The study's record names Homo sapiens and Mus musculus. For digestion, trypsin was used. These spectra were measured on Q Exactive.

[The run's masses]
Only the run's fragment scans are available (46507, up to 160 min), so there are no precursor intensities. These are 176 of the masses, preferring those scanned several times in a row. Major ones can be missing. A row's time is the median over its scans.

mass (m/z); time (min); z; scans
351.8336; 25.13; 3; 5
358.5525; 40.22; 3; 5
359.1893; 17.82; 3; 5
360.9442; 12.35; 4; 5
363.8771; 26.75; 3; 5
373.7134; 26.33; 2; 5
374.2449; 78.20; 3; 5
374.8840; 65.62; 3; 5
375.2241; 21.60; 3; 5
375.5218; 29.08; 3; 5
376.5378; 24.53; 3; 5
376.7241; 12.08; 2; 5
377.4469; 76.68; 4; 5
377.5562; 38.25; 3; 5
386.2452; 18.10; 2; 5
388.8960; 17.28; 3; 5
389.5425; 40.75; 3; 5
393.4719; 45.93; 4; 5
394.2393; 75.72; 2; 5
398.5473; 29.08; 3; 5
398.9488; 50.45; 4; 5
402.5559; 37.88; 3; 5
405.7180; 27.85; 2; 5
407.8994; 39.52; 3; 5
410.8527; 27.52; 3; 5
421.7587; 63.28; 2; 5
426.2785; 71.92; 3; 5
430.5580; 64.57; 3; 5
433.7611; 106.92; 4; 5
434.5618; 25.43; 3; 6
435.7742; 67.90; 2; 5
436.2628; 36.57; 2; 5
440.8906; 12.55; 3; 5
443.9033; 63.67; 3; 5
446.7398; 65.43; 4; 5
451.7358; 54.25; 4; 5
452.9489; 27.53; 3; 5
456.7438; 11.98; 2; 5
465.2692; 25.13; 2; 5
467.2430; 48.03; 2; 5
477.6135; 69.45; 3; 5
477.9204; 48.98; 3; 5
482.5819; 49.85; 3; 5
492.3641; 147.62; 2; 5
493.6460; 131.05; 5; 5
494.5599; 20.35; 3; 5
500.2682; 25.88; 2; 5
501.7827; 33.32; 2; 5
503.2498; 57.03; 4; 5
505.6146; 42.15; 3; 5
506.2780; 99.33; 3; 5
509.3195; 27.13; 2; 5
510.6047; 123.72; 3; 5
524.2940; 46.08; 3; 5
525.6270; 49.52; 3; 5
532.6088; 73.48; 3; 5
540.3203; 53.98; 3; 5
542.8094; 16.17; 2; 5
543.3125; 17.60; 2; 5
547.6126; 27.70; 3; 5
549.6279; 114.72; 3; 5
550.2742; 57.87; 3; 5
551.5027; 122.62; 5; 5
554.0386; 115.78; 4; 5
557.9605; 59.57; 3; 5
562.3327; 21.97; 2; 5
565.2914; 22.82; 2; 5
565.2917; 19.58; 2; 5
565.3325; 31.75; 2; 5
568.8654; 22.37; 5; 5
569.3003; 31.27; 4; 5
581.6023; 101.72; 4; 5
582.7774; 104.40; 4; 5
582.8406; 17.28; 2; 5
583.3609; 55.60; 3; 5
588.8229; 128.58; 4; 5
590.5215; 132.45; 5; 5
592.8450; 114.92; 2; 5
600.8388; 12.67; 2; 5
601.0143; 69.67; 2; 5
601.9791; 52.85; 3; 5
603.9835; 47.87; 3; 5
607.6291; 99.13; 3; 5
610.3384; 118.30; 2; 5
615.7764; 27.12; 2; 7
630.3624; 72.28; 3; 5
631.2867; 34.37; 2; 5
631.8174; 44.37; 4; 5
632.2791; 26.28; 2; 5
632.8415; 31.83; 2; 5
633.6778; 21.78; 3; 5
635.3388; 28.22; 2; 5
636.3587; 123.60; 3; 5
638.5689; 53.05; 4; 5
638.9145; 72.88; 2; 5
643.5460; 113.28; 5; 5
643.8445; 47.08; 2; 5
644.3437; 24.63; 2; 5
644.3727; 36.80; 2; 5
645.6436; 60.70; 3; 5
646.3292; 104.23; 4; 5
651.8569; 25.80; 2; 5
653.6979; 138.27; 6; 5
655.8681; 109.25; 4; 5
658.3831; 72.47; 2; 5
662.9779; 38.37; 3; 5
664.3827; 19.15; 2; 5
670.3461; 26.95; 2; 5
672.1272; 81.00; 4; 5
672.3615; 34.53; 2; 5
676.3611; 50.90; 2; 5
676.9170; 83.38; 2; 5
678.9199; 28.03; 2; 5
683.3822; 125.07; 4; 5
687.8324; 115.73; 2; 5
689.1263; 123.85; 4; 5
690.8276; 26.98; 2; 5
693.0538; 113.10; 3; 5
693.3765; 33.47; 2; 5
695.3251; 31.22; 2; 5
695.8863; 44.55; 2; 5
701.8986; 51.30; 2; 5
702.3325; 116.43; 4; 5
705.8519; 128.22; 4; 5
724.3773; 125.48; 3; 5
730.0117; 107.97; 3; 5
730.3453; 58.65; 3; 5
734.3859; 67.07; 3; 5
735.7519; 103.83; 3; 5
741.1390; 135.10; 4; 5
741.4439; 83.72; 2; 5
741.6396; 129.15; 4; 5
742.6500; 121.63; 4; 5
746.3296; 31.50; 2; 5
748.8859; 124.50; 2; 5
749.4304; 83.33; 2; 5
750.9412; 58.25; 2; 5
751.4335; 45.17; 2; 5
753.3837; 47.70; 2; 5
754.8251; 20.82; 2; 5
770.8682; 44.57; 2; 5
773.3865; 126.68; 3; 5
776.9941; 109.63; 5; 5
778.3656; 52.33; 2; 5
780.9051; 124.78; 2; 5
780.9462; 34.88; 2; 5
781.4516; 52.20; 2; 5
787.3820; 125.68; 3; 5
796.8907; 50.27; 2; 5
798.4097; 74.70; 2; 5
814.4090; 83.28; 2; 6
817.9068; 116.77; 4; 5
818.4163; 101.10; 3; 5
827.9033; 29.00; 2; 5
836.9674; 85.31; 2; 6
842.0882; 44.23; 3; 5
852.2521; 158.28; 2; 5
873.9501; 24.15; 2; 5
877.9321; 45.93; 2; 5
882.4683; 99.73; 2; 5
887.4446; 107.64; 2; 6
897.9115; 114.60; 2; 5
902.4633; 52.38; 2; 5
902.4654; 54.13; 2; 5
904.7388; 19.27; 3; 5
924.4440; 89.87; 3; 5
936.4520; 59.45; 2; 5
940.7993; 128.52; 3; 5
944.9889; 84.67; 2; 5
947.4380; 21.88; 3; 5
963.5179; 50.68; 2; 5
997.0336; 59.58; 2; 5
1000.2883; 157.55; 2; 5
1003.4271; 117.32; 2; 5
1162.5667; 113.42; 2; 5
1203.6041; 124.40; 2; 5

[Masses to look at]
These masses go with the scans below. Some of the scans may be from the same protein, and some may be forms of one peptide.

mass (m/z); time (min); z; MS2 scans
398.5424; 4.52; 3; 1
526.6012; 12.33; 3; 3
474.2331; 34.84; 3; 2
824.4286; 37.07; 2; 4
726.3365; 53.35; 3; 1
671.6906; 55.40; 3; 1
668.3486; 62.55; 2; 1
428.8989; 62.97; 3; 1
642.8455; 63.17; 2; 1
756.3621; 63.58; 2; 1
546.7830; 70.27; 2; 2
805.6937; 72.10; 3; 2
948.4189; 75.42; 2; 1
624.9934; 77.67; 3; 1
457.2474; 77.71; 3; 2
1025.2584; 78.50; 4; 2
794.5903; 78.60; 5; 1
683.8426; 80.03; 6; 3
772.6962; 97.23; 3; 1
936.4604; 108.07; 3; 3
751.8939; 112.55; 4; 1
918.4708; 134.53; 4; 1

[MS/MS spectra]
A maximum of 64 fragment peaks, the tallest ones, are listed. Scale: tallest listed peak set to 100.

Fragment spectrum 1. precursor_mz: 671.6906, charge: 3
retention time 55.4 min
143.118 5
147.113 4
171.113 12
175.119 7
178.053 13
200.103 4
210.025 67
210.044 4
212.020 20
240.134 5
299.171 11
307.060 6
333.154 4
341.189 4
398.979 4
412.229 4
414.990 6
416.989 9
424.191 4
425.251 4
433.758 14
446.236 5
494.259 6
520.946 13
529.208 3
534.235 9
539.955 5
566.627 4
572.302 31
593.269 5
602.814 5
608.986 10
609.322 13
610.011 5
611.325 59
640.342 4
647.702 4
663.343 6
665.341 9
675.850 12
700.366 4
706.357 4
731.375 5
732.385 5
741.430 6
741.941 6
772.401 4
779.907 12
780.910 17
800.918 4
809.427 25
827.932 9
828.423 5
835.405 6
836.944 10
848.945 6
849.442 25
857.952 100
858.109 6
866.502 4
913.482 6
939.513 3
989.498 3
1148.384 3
Peak labels: y1 175.119, y8 866.502, y8²⁺ 433.758, y11²⁺ 611.325, y12²⁺ 675.850, y13²⁺ 732.385, y14²⁺ 780.910, y15²⁺ 809.427, y16²⁺ 857.952, y16³⁺ 572.302, b2 171.113, b3 299.171, y11-NH3²⁺ 602.814, y14-NH3²⁺ 772.401, y15-NH3²⁺ 800.918, y16-H2O²⁺ 848.945, y16-NH3²⁺ 849.442, a2 143.118, int AQ 200.103, int PGPLE 494.259
Match: VAQPGPLEPEEPRAGGRPR (0.99)
Source protein: DDRGK domain-containing protein 1 (DDRGK1, Q96HY6)

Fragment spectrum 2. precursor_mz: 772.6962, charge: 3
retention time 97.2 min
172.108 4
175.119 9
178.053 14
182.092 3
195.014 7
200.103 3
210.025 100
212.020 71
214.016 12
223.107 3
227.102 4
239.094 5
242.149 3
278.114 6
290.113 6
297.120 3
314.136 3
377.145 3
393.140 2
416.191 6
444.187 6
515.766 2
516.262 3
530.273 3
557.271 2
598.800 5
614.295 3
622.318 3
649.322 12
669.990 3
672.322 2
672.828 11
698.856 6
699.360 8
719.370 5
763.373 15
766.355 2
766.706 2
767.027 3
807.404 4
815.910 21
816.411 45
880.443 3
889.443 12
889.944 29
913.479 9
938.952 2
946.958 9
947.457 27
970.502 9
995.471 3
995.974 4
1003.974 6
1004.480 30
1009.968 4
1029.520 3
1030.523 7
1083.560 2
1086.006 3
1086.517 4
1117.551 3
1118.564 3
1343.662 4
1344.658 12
Peak labels: y1 175.119, y9²⁺ 530.273, y10²⁺ 598.800, y11²⁺ 649.322, y12²⁺ 698.856, y14²⁺ 815.910, y15²⁺ 889.443, y16²⁺ 946.958, y17²⁺ 1003.974, y14-NH3²⁺ 807.404, y15-H2O²⁺ 880.443, y17-NH3²⁺ 995.471, b3-H2O 290.113, precursor-NH3³⁺ 766.355, y12²⁺+i 699.360, y14²⁺+i 816.411, y15²⁺+i 889.944, y16²⁺+i 947.457, y17-NH3²⁺+i 995.974, y17²⁺+i 1004.480
Match: GSYNDFSFVTHTNREGVPMR picked at isotope +2 (0.90)
Source protein: Phosphatidylserine decarboxylase proenzyme, mitochondrial (PISD, Q9UG56)

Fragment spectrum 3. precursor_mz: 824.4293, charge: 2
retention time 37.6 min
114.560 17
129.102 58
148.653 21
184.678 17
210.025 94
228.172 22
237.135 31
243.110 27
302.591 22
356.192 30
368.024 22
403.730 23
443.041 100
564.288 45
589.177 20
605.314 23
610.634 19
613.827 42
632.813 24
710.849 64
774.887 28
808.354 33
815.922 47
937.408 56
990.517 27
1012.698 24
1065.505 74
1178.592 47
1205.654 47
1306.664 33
Peak labels: y7 808.354, y8 937.408, y9 1065.505, y10 1178.592, y11 1306.664, y12²⁺ 710.849, y13²⁺ 774.887, b2 228.172, precursor-NH3²⁺ 815.922, int NQL 356.192
Match: VKNQLKETTEAAC(cam)R (0.99)
Source protein: Glutathione S-transferase kappa 1 (GSTK1, Q9Y2Q3)

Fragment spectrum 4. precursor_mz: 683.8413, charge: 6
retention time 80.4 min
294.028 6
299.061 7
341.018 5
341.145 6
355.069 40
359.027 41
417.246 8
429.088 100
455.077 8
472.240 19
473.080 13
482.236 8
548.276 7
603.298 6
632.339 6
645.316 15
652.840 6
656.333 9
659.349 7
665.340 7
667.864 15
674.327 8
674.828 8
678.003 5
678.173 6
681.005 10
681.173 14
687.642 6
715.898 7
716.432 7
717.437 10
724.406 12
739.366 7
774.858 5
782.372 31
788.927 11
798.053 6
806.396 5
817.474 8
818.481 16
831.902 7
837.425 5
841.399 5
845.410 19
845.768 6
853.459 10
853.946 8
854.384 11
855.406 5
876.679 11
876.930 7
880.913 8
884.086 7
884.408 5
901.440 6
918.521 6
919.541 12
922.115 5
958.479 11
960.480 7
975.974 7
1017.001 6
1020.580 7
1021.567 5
Peak labels: y5 548.276, y6 645.316, y8 845.410, y9 958.479, y14²⁺ 782.372, y15²⁺ 831.902, y17²⁺ 960.480, y21³⁺ 798.053, y23³⁺ 884.086, b4 482.236, b11²⁺ 632.339, b12²⁺ 667.864, b13²⁺ 724.406, b14²⁺ 788.927, b15²⁺ 853.459, y11-H2O²⁺ 603.298, b12-NH3²⁺ 659.349, b13-NH3²⁺ 715.898, b18-NH3²⁺ 1017.001, int PQD 341.145
Match: KSEHLSVRPQTALEENETQKEVPQDQHLEAPADQSK picked at isotope +1 (0.55) / KSEHLSVRPQTALEEN(deam)ETQKEVPQDQHLEAPADQSK (0.25) / KSEHLSVRPQTALEENETQ(deam)KEVPQDQHLEAPADQSK (0.10)
Source protein: Small ribosomal subunit protein mS23 (MRPS23, Q9Y3D9)

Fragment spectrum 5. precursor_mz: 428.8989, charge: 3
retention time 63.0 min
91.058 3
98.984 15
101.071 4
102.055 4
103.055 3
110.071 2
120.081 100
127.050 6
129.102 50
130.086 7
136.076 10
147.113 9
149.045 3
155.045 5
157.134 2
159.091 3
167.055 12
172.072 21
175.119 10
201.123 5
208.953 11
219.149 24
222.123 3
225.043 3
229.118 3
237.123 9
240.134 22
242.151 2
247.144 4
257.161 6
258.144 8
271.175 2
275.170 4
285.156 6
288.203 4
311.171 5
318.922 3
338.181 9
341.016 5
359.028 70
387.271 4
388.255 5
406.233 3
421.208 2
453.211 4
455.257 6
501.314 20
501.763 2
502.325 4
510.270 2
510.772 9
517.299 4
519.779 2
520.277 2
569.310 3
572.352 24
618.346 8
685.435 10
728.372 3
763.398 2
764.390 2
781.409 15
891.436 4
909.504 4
Peak labels: y1 147.113, y2 275.170, y3 388.255, y4 517.299, y5 618.346, y6 781.409, y7 909.504, y7²⁺ 455.257, y8²⁺ 519.779, y9²⁺ 569.310, b2 247.144, y1-H2O 129.102, y1-NH3 130.086, y2-H2O 257.161, y2-NH3 258.144, y6-H2O 763.398, y8-H2O²⁺ 510.772, a2 219.149, int EKY 421.208, int VEKY 520.277, imm. Q 101.071, imm. E 102.055, imm. F 120.081, imm. Y 136.076
Match: FVEKYTELQK (0.99)
Source protein: Small ribosomal subunit protein mS23 (MRPS23, Q9Y3D9)
Likely also present: GNLANVIR [z=2] - b2 172.072, y1 175.119, b3 285.156, y2 288.203, y3 387.271, y4 501.314, y5 572.352, y6 685.435

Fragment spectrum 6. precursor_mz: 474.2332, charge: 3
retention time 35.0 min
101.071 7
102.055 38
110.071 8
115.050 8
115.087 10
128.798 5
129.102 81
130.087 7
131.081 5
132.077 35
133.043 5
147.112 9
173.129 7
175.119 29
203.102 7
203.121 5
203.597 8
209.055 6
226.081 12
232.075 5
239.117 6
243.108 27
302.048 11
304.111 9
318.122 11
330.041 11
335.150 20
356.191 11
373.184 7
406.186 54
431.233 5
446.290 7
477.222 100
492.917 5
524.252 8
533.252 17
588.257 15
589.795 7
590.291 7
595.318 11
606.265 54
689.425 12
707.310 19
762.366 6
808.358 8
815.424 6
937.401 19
Peak labels: y1 175.119, y2 335.150, y3 406.186, y3²⁺ 203.597, y4 477.222, y4²⁺ 239.117, y5 606.265, y6 707.310, y7 808.358, y8 937.401, y9²⁺ 533.252, y10²⁺ 589.795, b2 243.108, b3 356.191, b7 815.424, y2-NH3 318.122, y5-H2O 588.257, y9-H2O²⁺ 524.252, b2-NH3 226.081, b5-H2O 595.318, int TT 203.102, int AC(cam) 232.075, imm. Q 101.071, imm. E 102.055, imm. C(cam) 133.043
Match: NQLKETTEAAC(cam)R (0.99)
Source protein: Glutathione S-transferase kappa 1 (GSTK1, Q9Y2Q3)

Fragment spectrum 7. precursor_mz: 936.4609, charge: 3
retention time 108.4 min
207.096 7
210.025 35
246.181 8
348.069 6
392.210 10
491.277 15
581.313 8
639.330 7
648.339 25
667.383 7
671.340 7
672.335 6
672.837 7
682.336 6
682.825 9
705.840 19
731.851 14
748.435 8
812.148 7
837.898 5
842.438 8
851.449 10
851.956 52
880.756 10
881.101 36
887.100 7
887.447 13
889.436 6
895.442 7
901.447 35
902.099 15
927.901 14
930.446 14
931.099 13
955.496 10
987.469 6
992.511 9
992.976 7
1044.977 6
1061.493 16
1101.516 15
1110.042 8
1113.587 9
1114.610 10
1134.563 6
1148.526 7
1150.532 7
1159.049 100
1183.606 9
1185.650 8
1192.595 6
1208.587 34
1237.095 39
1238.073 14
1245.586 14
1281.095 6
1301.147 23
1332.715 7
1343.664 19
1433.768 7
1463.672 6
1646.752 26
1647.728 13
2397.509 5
Peak labels: y2 207.096, y4 392.210, y5 491.277, y11²⁺ 581.313, y17²⁺ 887.447, b15 1646.752, b19²⁺ 1044.977, b20²⁺ 1101.516, b21²⁺ 1159.049, b22²⁺ 1208.587, b23²⁺ 1237.095, b24²⁺ 1301.147, b18-NH3²⁺ 992.976, b21-NH3²⁺ 1150.532, precursor-H2O³⁺ 930.446
Match: SMDNMTVRVPETVADARQSIDVGKTS (0.90)
Source protein: Adrenodoxin, mitochondrial (FDX1, P10109)

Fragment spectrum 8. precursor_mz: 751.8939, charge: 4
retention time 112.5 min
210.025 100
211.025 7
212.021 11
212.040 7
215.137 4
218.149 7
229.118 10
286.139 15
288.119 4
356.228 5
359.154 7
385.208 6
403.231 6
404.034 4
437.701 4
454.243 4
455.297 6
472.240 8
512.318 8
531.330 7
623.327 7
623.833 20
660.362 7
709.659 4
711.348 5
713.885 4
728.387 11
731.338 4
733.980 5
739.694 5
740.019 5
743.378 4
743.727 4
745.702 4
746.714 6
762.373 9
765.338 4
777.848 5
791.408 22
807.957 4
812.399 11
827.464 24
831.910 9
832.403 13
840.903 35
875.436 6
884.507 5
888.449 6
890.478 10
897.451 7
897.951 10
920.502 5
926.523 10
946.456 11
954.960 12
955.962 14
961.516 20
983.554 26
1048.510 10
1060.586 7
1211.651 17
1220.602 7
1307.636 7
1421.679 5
Peak labels: -
Match: not identified

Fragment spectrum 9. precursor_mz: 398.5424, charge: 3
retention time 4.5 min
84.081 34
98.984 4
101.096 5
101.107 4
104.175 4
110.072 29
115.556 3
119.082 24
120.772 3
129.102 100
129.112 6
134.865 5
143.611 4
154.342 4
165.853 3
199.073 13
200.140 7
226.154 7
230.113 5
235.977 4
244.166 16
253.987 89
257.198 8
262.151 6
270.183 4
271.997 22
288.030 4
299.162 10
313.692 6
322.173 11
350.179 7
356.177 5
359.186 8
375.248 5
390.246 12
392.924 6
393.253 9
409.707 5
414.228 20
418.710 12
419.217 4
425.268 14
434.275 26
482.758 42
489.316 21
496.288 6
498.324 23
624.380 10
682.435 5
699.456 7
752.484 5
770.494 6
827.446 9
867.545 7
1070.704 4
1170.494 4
Peak labels: y3 390.246, y4 489.316, y5²⁺ 313.692, y8 827.446, y8²⁺ 414.228, y9²⁺ 482.758, y9³⁺ 322.173, b2 230.113, y1-H2O 129.102, imm. K-NH3 84.081, imm. K 101.107, imm. H 110.072
Match: TQHGGSHVSRK (0.99)
Source protein: Small ribosomal subunit protein mS23 (MRPS23, Q9Y3D9)
Likely also present: AKKPAGAAKKPK [z=3] - b2 200.140, y2 244.166, b7 624.380, y7 699.456, y8 770.494, y9 867.545

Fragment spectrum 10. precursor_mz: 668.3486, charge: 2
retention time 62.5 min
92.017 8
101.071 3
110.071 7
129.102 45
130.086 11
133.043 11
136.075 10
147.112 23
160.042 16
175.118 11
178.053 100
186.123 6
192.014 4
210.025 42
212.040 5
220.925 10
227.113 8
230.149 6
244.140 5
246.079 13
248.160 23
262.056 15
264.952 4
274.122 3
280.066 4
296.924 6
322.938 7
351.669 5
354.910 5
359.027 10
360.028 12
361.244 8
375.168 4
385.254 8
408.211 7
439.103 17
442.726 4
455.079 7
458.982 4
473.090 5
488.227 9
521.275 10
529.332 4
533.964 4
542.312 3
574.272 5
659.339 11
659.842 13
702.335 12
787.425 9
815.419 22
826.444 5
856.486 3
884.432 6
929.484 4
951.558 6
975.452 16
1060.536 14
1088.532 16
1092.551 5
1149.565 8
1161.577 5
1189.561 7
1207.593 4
Peak labels: y1 147.112, y2 248.160, y3 361.244, y4 521.275, y9 1092.551, b2 244.140, b5 574.272, b6 702.335, b6²⁺ 351.669, b7 815.419, b7²⁺ 408.211, b8 975.452, b8²⁺ 488.227, b9 1088.532, y1-H2O 129.102, y1-NH3 130.086, y2-H2O 230.149, b2-NH3 227.113, a7 787.425, a9 1060.536, precursor-H2O²⁺ 659.339, precursor-NH3²⁺ 659.842, int C(cam)LT 375.168, imm. Q 101.071, imm. C(cam) 133.043
Match: SRLGC(cam)QIC(cam)LTK (0.99)
Source protein: Adrenodoxin, mitochondrial (FDX1, P10109)

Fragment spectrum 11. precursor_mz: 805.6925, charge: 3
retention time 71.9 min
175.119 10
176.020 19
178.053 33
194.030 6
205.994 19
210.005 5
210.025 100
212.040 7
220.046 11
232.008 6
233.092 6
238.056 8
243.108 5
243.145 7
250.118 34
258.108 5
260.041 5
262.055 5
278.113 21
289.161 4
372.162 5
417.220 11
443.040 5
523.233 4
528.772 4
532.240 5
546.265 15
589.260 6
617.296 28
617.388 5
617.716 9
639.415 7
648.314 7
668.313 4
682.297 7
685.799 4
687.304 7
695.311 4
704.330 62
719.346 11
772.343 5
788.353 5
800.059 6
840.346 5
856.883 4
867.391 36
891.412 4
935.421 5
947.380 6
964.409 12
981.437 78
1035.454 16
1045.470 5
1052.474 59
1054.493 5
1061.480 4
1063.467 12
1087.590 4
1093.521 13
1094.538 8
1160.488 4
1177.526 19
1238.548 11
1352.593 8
Peak labels: y1 175.119, y2 289.161, y3 417.220, y4 546.265, y5 617.296, y6 704.330, y7 867.391, y8 981.437, y9 1052.474, y10 1238.548, y11 1352.593, b2 278.113, b5 648.314, b6 719.346, b8 935.421, b9 1063.467, b9²⁺ 532.240, b10 1177.526, b10²⁺ 589.260, b11²⁺ 682.297, y6-NH3 687.304, y8-NH3 964.409, y9-NH3 1035.454, y14-NH3²⁺ 840.346, b9-H2O 1045.470, b9-H2O²⁺ 523.233, b10-NH3 1160.488, a2 250.118, int QN 243.108, int NK 243.145, int EQ 258.108
Match: NYNKQASEQNWANYSAEQNR (0.99)
Source protein: Gap junction alpha-1 protein (GJA1, P17302)

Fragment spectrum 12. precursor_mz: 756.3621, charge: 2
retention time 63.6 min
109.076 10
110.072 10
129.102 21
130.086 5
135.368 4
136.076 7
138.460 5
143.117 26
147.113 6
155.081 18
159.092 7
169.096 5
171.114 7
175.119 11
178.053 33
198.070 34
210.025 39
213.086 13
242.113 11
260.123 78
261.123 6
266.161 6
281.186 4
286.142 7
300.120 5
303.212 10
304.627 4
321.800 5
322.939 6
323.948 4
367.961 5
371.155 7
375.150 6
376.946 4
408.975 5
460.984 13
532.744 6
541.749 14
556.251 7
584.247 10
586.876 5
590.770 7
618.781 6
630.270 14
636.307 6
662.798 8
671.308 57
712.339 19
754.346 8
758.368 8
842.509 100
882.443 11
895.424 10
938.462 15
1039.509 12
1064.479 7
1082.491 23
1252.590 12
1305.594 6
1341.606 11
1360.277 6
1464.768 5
Peak labels: y3 260.123, y4 375.150, y7 630.270, y8 758.368, y9 895.424, y13 1341.606, y13²⁺ 671.308, b2 171.114, b7 754.346, b8 882.443, b12 1252.590, y3-H2O 242.113, y13-NH3²⁺ 662.798, a2 143.117, int PDS 300.120, int PASD 371.155, int PDSFH 584.247, int PDSFHK 712.339, imm. H 110.072
Match: GLPDSFHKPASDPGS (0.90)
Source protein: N-acetylglutamate synthase, mitochondrial (NAGS, Q8N159)

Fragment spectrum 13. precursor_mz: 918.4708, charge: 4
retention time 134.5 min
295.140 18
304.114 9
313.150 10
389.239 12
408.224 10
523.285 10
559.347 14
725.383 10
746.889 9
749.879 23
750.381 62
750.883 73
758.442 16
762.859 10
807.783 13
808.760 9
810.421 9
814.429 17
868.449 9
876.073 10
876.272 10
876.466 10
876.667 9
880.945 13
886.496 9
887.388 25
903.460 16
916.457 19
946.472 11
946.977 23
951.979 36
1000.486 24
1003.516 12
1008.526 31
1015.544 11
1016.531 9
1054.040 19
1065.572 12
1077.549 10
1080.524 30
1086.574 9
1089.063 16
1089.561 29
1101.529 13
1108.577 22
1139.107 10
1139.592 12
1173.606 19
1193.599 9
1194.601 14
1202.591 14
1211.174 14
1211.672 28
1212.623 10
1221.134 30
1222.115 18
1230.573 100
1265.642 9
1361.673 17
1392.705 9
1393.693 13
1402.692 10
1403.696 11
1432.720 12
Peak labels: y3 389.239, y5 559.347, y7 758.442, y8 886.496, y9 1015.544, y10 1086.574, y11 1173.606, y13 1361.673, y14 1432.720, y17²⁺ 880.945, y18²⁺ 916.457, y19²⁺ 951.979, y20²⁺ 1008.526, y22²⁺ 1108.577, y24²⁺ 1221.134, y24³⁺ 814.429, y27²⁺ 1392.705, b7 887.388, b8 1000.486, b9 1101.529, b10 1230.573, y24-NH3²⁺ 1212.623, b13-H2O²⁺ 762.859, b17-H2O²⁺ 946.977, int PQS-H2O 295.140, int PQS 313.150
Match: VWSRNEDITEPQSILAAAEKAGMSAEQAQGLLEK (0.90)
Source protein: Glutathione S-transferase kappa 1 (GSTK1, Q9Y2Q3)

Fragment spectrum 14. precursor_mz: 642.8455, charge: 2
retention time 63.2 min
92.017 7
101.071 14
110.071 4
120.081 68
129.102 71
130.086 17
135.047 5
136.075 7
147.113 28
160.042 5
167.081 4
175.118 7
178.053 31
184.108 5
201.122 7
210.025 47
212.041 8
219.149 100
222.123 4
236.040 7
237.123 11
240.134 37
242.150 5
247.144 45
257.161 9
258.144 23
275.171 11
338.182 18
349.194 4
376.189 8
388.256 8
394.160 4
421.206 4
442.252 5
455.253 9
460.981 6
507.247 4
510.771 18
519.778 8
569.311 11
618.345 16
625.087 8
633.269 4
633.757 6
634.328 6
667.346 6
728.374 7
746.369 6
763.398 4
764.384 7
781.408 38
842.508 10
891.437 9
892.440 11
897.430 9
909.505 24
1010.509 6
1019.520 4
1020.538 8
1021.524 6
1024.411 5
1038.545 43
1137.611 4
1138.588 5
Same neutral mass as scan 5, at another charge and at about the same time. Recurring here: scan 5's y2, y3, y5, y6, y7, y7²⁺, y8²⁺ and y9²⁺.
Peak labels: y1 147.113, y2 275.171, y3 388.256, y5 618.345, y6 781.408, y7 909.505, y7²⁺ 455.253, y8 1038.545, y8²⁺ 519.778, y9 1137.611, y9²⁺ 569.311, b2 247.144, b3 376.189, b5 667.346, b7 897.430, b8 1010.509, b9 1138.588, y1-H2O 129.102, y1-NH3 130.086, y2-H2O 257.161, y2-NH3 258.144, y6-H2O 763.398, y6-NH3 764.384, y8-H2O 1020.538, y8-NH3 1021.524, y8-H2O²⁺ 510.771, a2 219.149, precursor-NH3²⁺ 634.328, int LQ 242.150, int YTE 394.160, int EKY 421.206, int YTEL 507.247, imm. Q 101.071, imm. F 120.081, imm. Y 136.075
Match: FVEKYTELQK (0.99)
Source protein: Small ribosomal subunit protein mS23 (MRPS23, Q9Y3D9)

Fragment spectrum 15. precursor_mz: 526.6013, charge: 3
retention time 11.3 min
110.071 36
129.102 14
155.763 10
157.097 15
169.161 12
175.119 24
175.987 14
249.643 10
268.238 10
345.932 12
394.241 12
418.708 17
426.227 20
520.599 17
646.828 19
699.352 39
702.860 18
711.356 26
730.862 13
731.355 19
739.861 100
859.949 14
Peak labels: y1 175.119, y4²⁺ 249.643, y7 699.352, y8²⁺ 418.708, y12²⁺ 646.828, y13²⁺ 711.356, y14²⁺ 739.861, b2 157.097, y14-H2O²⁺ 730.862, y14-NH3²⁺ 731.355, a2 129.102, precursor-H2O³⁺ 520.599, imm. H 110.071
Match: VGEARTQHGGSHVSR (0.99)
Source protein: Small ribosomal subunit protein mS23 (MRPS23, Q9Y3D9)

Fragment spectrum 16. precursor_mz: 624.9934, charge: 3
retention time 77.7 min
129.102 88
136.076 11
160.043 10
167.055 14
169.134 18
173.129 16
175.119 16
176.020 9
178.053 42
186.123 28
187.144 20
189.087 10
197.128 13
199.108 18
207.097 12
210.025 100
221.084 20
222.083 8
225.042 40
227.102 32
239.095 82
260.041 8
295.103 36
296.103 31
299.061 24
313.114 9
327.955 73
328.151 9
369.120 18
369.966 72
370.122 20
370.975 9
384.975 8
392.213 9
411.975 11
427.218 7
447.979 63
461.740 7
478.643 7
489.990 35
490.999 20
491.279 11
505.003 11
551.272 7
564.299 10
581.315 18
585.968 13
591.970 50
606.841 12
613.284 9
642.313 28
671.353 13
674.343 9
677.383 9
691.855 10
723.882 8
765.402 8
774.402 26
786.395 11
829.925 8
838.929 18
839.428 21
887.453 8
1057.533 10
Compared with scan 7, this peptide measures about 934.40 Da lighter. Shared peaks include scan 7's y2, y4, y5, y11²⁺ and y17²⁺. Moved by the same mass, divided by the ion's charge: scan 7's b21²⁺ to 691.855 (b13²⁺ here).
Peak labels: y2 207.097, y4 392.213, y5 491.279, y11²⁺ 581.315, y13²⁺ 674.343, y14²⁺ 723.882, y15²⁺ 774.402, y16²⁺ 838.929, y17²⁺ 887.453, y17³⁺ 591.970, b2 197.128, b4 427.218, b13²⁺ 691.855, y2-H2O 189.087, y15-H2O²⁺ 765.402, y16-H2O²⁺ 829.925, b9-NH3²⁺ 461.740, a2 169.134, y16²⁺+i 839.428
Match: VPETVADARQSIDVGKTS (0.90)
Source protein: Adrenodoxin, mitochondrial (FDX1, P10109)

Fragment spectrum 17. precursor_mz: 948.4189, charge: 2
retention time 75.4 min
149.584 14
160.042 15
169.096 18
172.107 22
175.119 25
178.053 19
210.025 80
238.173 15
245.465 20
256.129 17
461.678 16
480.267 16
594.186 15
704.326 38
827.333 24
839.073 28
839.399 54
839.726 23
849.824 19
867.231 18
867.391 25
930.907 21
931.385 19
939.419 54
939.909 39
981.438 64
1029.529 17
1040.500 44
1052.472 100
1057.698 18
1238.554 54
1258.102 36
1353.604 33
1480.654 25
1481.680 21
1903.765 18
Against scan 11, the neutral mass is about 519.23 Da lighter. Shared peaks include that scan's y1, y6, y7, y8, y9 and y10.
Peak labels: y1 175.119, y6 704.326, y7 867.391, y8 981.438, y9 1052.472, y10 1238.554, y12 1480.654, b7-NH3 827.333, a2 172.107, precursor-H2O²⁺ 939.419, precursor-NH3²⁺ 939.909
Match: QASEQNWANYSAEQNR (0.90)
Source protein: Gap junction alpha-1 protein (GJA1, P17302)

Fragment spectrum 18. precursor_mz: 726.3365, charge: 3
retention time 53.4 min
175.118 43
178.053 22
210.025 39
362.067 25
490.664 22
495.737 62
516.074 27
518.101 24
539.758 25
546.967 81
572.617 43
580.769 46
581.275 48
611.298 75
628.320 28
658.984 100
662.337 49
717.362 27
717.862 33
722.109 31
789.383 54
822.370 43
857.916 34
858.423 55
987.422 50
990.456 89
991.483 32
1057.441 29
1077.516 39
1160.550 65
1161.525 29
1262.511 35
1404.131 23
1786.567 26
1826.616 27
Peak labels: y7 822.370, y9 990.456, y9²⁺ 495.737, y10 1077.516, y16²⁺ 789.383, y17²⁺ 857.916, y19³⁺ 658.984, b10 987.422, y17²⁺+i 858.423
Match: SDPYHATSGALSPAKDC(cam)GSQK (0.90)
Source protein: Gap junction alpha-1 protein (GJA1, P17302)

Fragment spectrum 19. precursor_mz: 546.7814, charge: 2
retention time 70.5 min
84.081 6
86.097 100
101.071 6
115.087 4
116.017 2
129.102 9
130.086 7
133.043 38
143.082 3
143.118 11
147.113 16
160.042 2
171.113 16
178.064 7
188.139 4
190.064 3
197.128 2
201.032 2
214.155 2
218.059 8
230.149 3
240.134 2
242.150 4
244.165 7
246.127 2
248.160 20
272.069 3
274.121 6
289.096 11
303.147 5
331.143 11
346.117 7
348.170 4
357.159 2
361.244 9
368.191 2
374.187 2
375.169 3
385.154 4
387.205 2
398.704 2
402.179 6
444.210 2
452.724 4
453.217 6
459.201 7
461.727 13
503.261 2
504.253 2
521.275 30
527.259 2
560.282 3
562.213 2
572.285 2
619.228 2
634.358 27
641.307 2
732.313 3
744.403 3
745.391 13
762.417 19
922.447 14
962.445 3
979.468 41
Against scan 10, the neutral mass is about 243.13 Da lighter. Recurring here: that scan's y1, y2, y3 and y4. Shifted by that mass: that scan's b5 to 331.143 (b3 here), b6 to 459.201 (b4 here), b7 to 572.285 (b5 here), b8 to 732.313 (b6 here).
Peak labels: y1 147.113, y2 248.160, y3 361.244, y4 521.275, y5 634.358, y6 762.417, y7 922.447, y7²⁺ 461.727, y8 979.468, b2 171.113, b3 331.143, b4 459.201, b5 572.285, b6 732.313, y1-H2O 129.102, y1-NH3 130.086, y2-H2O 230.149, y4-H2O 503.261, y4-NH3 504.253, y6-H2O 744.403, y6-NH3 745.391, y7-H2O²⁺ 452.724, y7-NH3²⁺ 453.217, y8-NH3 962.445, a2 143.118, a3 303.147, int GC(cam)-CO 190.064, int QI-CO 214.155, int GC(cam) 218.059, int QI 242.150, int IC(cam)-CO 246.127, int IC(cam) 274.121, int C(cam)Q 289.096, int GC(cam)Q 346.117, int C(cam)LT-H2O 357.159, int C(cam)LT 375.169, int IC(cam)L 387.205, int C(cam)QI 402.179, int C(cam)QIC(cam) 562.213, imm. K-NH3 84.081, imm. L/I 86.097, imm. Q 101.071, imm. C(cam) 133.043
Match: LGC(cam)QIC(cam)LTK (0.99)
Source protein: Adrenodoxin, mitochondrial (FDX1, P10109)

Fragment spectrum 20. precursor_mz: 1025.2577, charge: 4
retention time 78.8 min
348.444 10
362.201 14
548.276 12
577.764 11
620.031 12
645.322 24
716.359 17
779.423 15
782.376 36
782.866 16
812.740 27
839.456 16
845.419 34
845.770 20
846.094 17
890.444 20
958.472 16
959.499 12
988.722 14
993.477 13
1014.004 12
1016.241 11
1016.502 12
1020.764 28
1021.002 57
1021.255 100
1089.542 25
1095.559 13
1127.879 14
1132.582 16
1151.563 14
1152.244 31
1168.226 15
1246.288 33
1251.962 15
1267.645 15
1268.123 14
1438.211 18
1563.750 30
Peak labels: y3 362.201, y5 548.276, y6 645.322, y7 716.359, y9 958.472, y10 1095.559, y14 1563.750, y14²⁺ 782.376, y31³⁺ 1168.226, b19²⁺ 1089.542, b22²⁺ 1267.645, b22³⁺ 845.419, b29³⁺ 1127.879, b30³⁺ 1151.563, b18-H2O²⁺ 1016.502, precursor-NH3⁴⁺ 1020.764
Match: KSEHLSVRPQTALEENETQKEVPQDQHLEAPADQSK picked at isotope +1 (0.50) / KSEHLSVRPQTALEEN(deam)ETQKEVPQDQHLEAPADQSK (0.20) / KSEHLSVRPQTALEENETQ(deam)KEVPQDQHLEAPADQSK (0.05)
Source protein: Small ribosomal subunit protein mS23 (MRPS23, Q9Y3D9), if the peptide is right

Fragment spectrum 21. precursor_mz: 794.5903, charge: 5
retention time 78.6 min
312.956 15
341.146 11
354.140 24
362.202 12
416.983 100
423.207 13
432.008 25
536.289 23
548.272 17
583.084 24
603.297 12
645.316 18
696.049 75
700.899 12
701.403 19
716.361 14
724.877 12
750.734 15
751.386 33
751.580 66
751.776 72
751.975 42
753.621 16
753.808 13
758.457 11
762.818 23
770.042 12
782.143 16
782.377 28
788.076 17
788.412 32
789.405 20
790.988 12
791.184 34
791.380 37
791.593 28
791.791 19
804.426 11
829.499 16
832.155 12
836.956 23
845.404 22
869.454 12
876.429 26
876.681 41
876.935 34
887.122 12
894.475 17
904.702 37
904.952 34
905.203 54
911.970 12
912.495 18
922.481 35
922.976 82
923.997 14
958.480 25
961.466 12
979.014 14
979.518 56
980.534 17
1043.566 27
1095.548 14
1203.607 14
Peak labels: y3 362.202, y5 548.272, y6 645.316, y7 716.361, y8 845.404, y8²⁺ 423.207, y9 958.480, y10 1095.548, y14²⁺ 782.377, b3 354.140, b13²⁺ 724.877, b14²⁺ 789.405, b17²⁺ 961.466, b21²⁺ 1203.607, y11-H2O²⁺ 603.297, precursor-H2O⁵⁺ 790.988, precursor-NH3⁵⁺ 791.184, precursor-NH3⁵⁺+i 791.380
Match: SEHLSVRPQTALEENETQKEVPQDQHLEAPADQSK (0.90)
Source protein: Small ribosomal subunit protein mS23 (MRPS23, Q9Y3D9)

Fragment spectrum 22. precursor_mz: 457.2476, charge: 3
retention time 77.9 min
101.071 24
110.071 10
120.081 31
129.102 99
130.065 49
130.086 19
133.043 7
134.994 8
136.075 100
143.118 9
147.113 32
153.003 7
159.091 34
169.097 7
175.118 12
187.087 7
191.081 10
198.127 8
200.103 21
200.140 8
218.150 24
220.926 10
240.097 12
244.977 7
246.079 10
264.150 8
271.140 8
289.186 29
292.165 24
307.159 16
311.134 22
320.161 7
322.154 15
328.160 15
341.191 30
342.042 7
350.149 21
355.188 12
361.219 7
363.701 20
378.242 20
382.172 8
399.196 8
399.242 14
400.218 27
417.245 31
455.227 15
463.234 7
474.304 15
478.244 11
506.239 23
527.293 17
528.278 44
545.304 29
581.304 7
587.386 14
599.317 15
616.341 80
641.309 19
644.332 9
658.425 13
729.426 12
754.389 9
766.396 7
Peak labels: y1 147.113, y2 218.150, y3 289.186, y4 417.245, y5 545.304, y6 616.341, y7 729.426, b2 292.165, b3 455.227, b4 641.309, b5 754.389, y1-H2O 129.102, y1-NH3 130.086, y2-H2O 200.140, y4-NH3 400.218, y5-NH3 528.278, y6-NH3 599.317, int AQ 200.103, int QAA 271.140, int YW-CO 322.154, int AQQ 328.160, int YW 350.149, int AQQA 399.196, int YWL 463.234, int KYW 478.244, imm. Q 101.071, imm. Y 136.075, imm. W 159.091
Match: YKYWLAQQAAK (0.99)
Source protein: Large ribosomal subunit protein bL9m (MRPL9, Q9BYD2)

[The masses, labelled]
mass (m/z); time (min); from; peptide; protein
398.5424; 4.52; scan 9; TQHGGSHVSRK; MRPS23
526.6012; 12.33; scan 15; VGEARTQHGGSHVSR; MRPS23
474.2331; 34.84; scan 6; NQLKETTEAAC(cam)R; GSTK1
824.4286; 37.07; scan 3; VKNQLKETTEAAC(cam)R; GSTK1
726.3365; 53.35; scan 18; SDPYHATSGALSPAKDC(cam)GSQK; GJA1
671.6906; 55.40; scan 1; VAQPGPLEPEEPRAGGRPR; DDRGK1
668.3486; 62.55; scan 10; SRLGC(cam)QIC(cam)LTK; FDX1
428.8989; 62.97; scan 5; FVEKYTELQK; MRPS23
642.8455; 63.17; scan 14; FVEKYTELQK; MRPS23
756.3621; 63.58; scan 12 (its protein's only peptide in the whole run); GLPDSFHKPASDPGS; NAGS (rests on one peptide)
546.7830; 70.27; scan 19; LGC(cam)QIC(cam)LTK; FDX1
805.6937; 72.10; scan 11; NYNKQASEQNWANYSAEQNR; GJA1
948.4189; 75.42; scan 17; QASEQNWANYSAEQNR; GJA1
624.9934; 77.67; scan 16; VPETVADARQSIDVGKTS; FDX1
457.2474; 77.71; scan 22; YKYWLAQQAAK; MRPL9
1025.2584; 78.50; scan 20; KSEHLSVRPQTALEENETQKEVPQDQHLEAPADQSK picked at isotope +1 (uncertain); MRPS23, if the peptide is right
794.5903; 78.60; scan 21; SEHLSVRPQTALEENETQKEVPQDQHLEAPADQSK; MRPS23
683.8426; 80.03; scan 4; KSEHLSVRPQTALEENETQKEVPQDQHLEAPADQSK picked at isotope +1 (modification uncertain); MRPS23
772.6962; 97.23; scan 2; GSYNDFSFVTHTNREGVPMR picked at isotope +2; PISD
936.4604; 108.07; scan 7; SMDNMTVRVPETVADARQSIDVGKTS; FDX1
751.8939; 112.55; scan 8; no label; -
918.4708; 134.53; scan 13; VWSRNEDITEPQSILAAAEKAGMSAEQAQGLLEK; GSTK1

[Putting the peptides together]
- Scans 3, 6 and 13: 3 peptides of Glutathione S-transferase kappa 1 (GSTK1, Q9Y2Q3). These scans cover residues 125-158 and 164-177 of its 226 residues.
- Scans 4, 5, 9, 14, 15 and 21: 5 peptides of Small ribosomal subunit protein mS23 (MRPS23, Q9Y3D9). These scans cover residues 99-108 and 135-185 of its 190 residues. Scan 20 may belong here too.
- Scans 7, 10, 16 and 19: 4 peptides of Adrenodoxin, mitochondrial (FDX1, P10109). These scans cover residues 148-184 of its 184 residues.
- Scans 11, 17 and 18: 3 peptides of Gap junction alpha-1 protein (GJA1, P17302). These scans cover residues 244-264 and 300-319 of its 382 residues.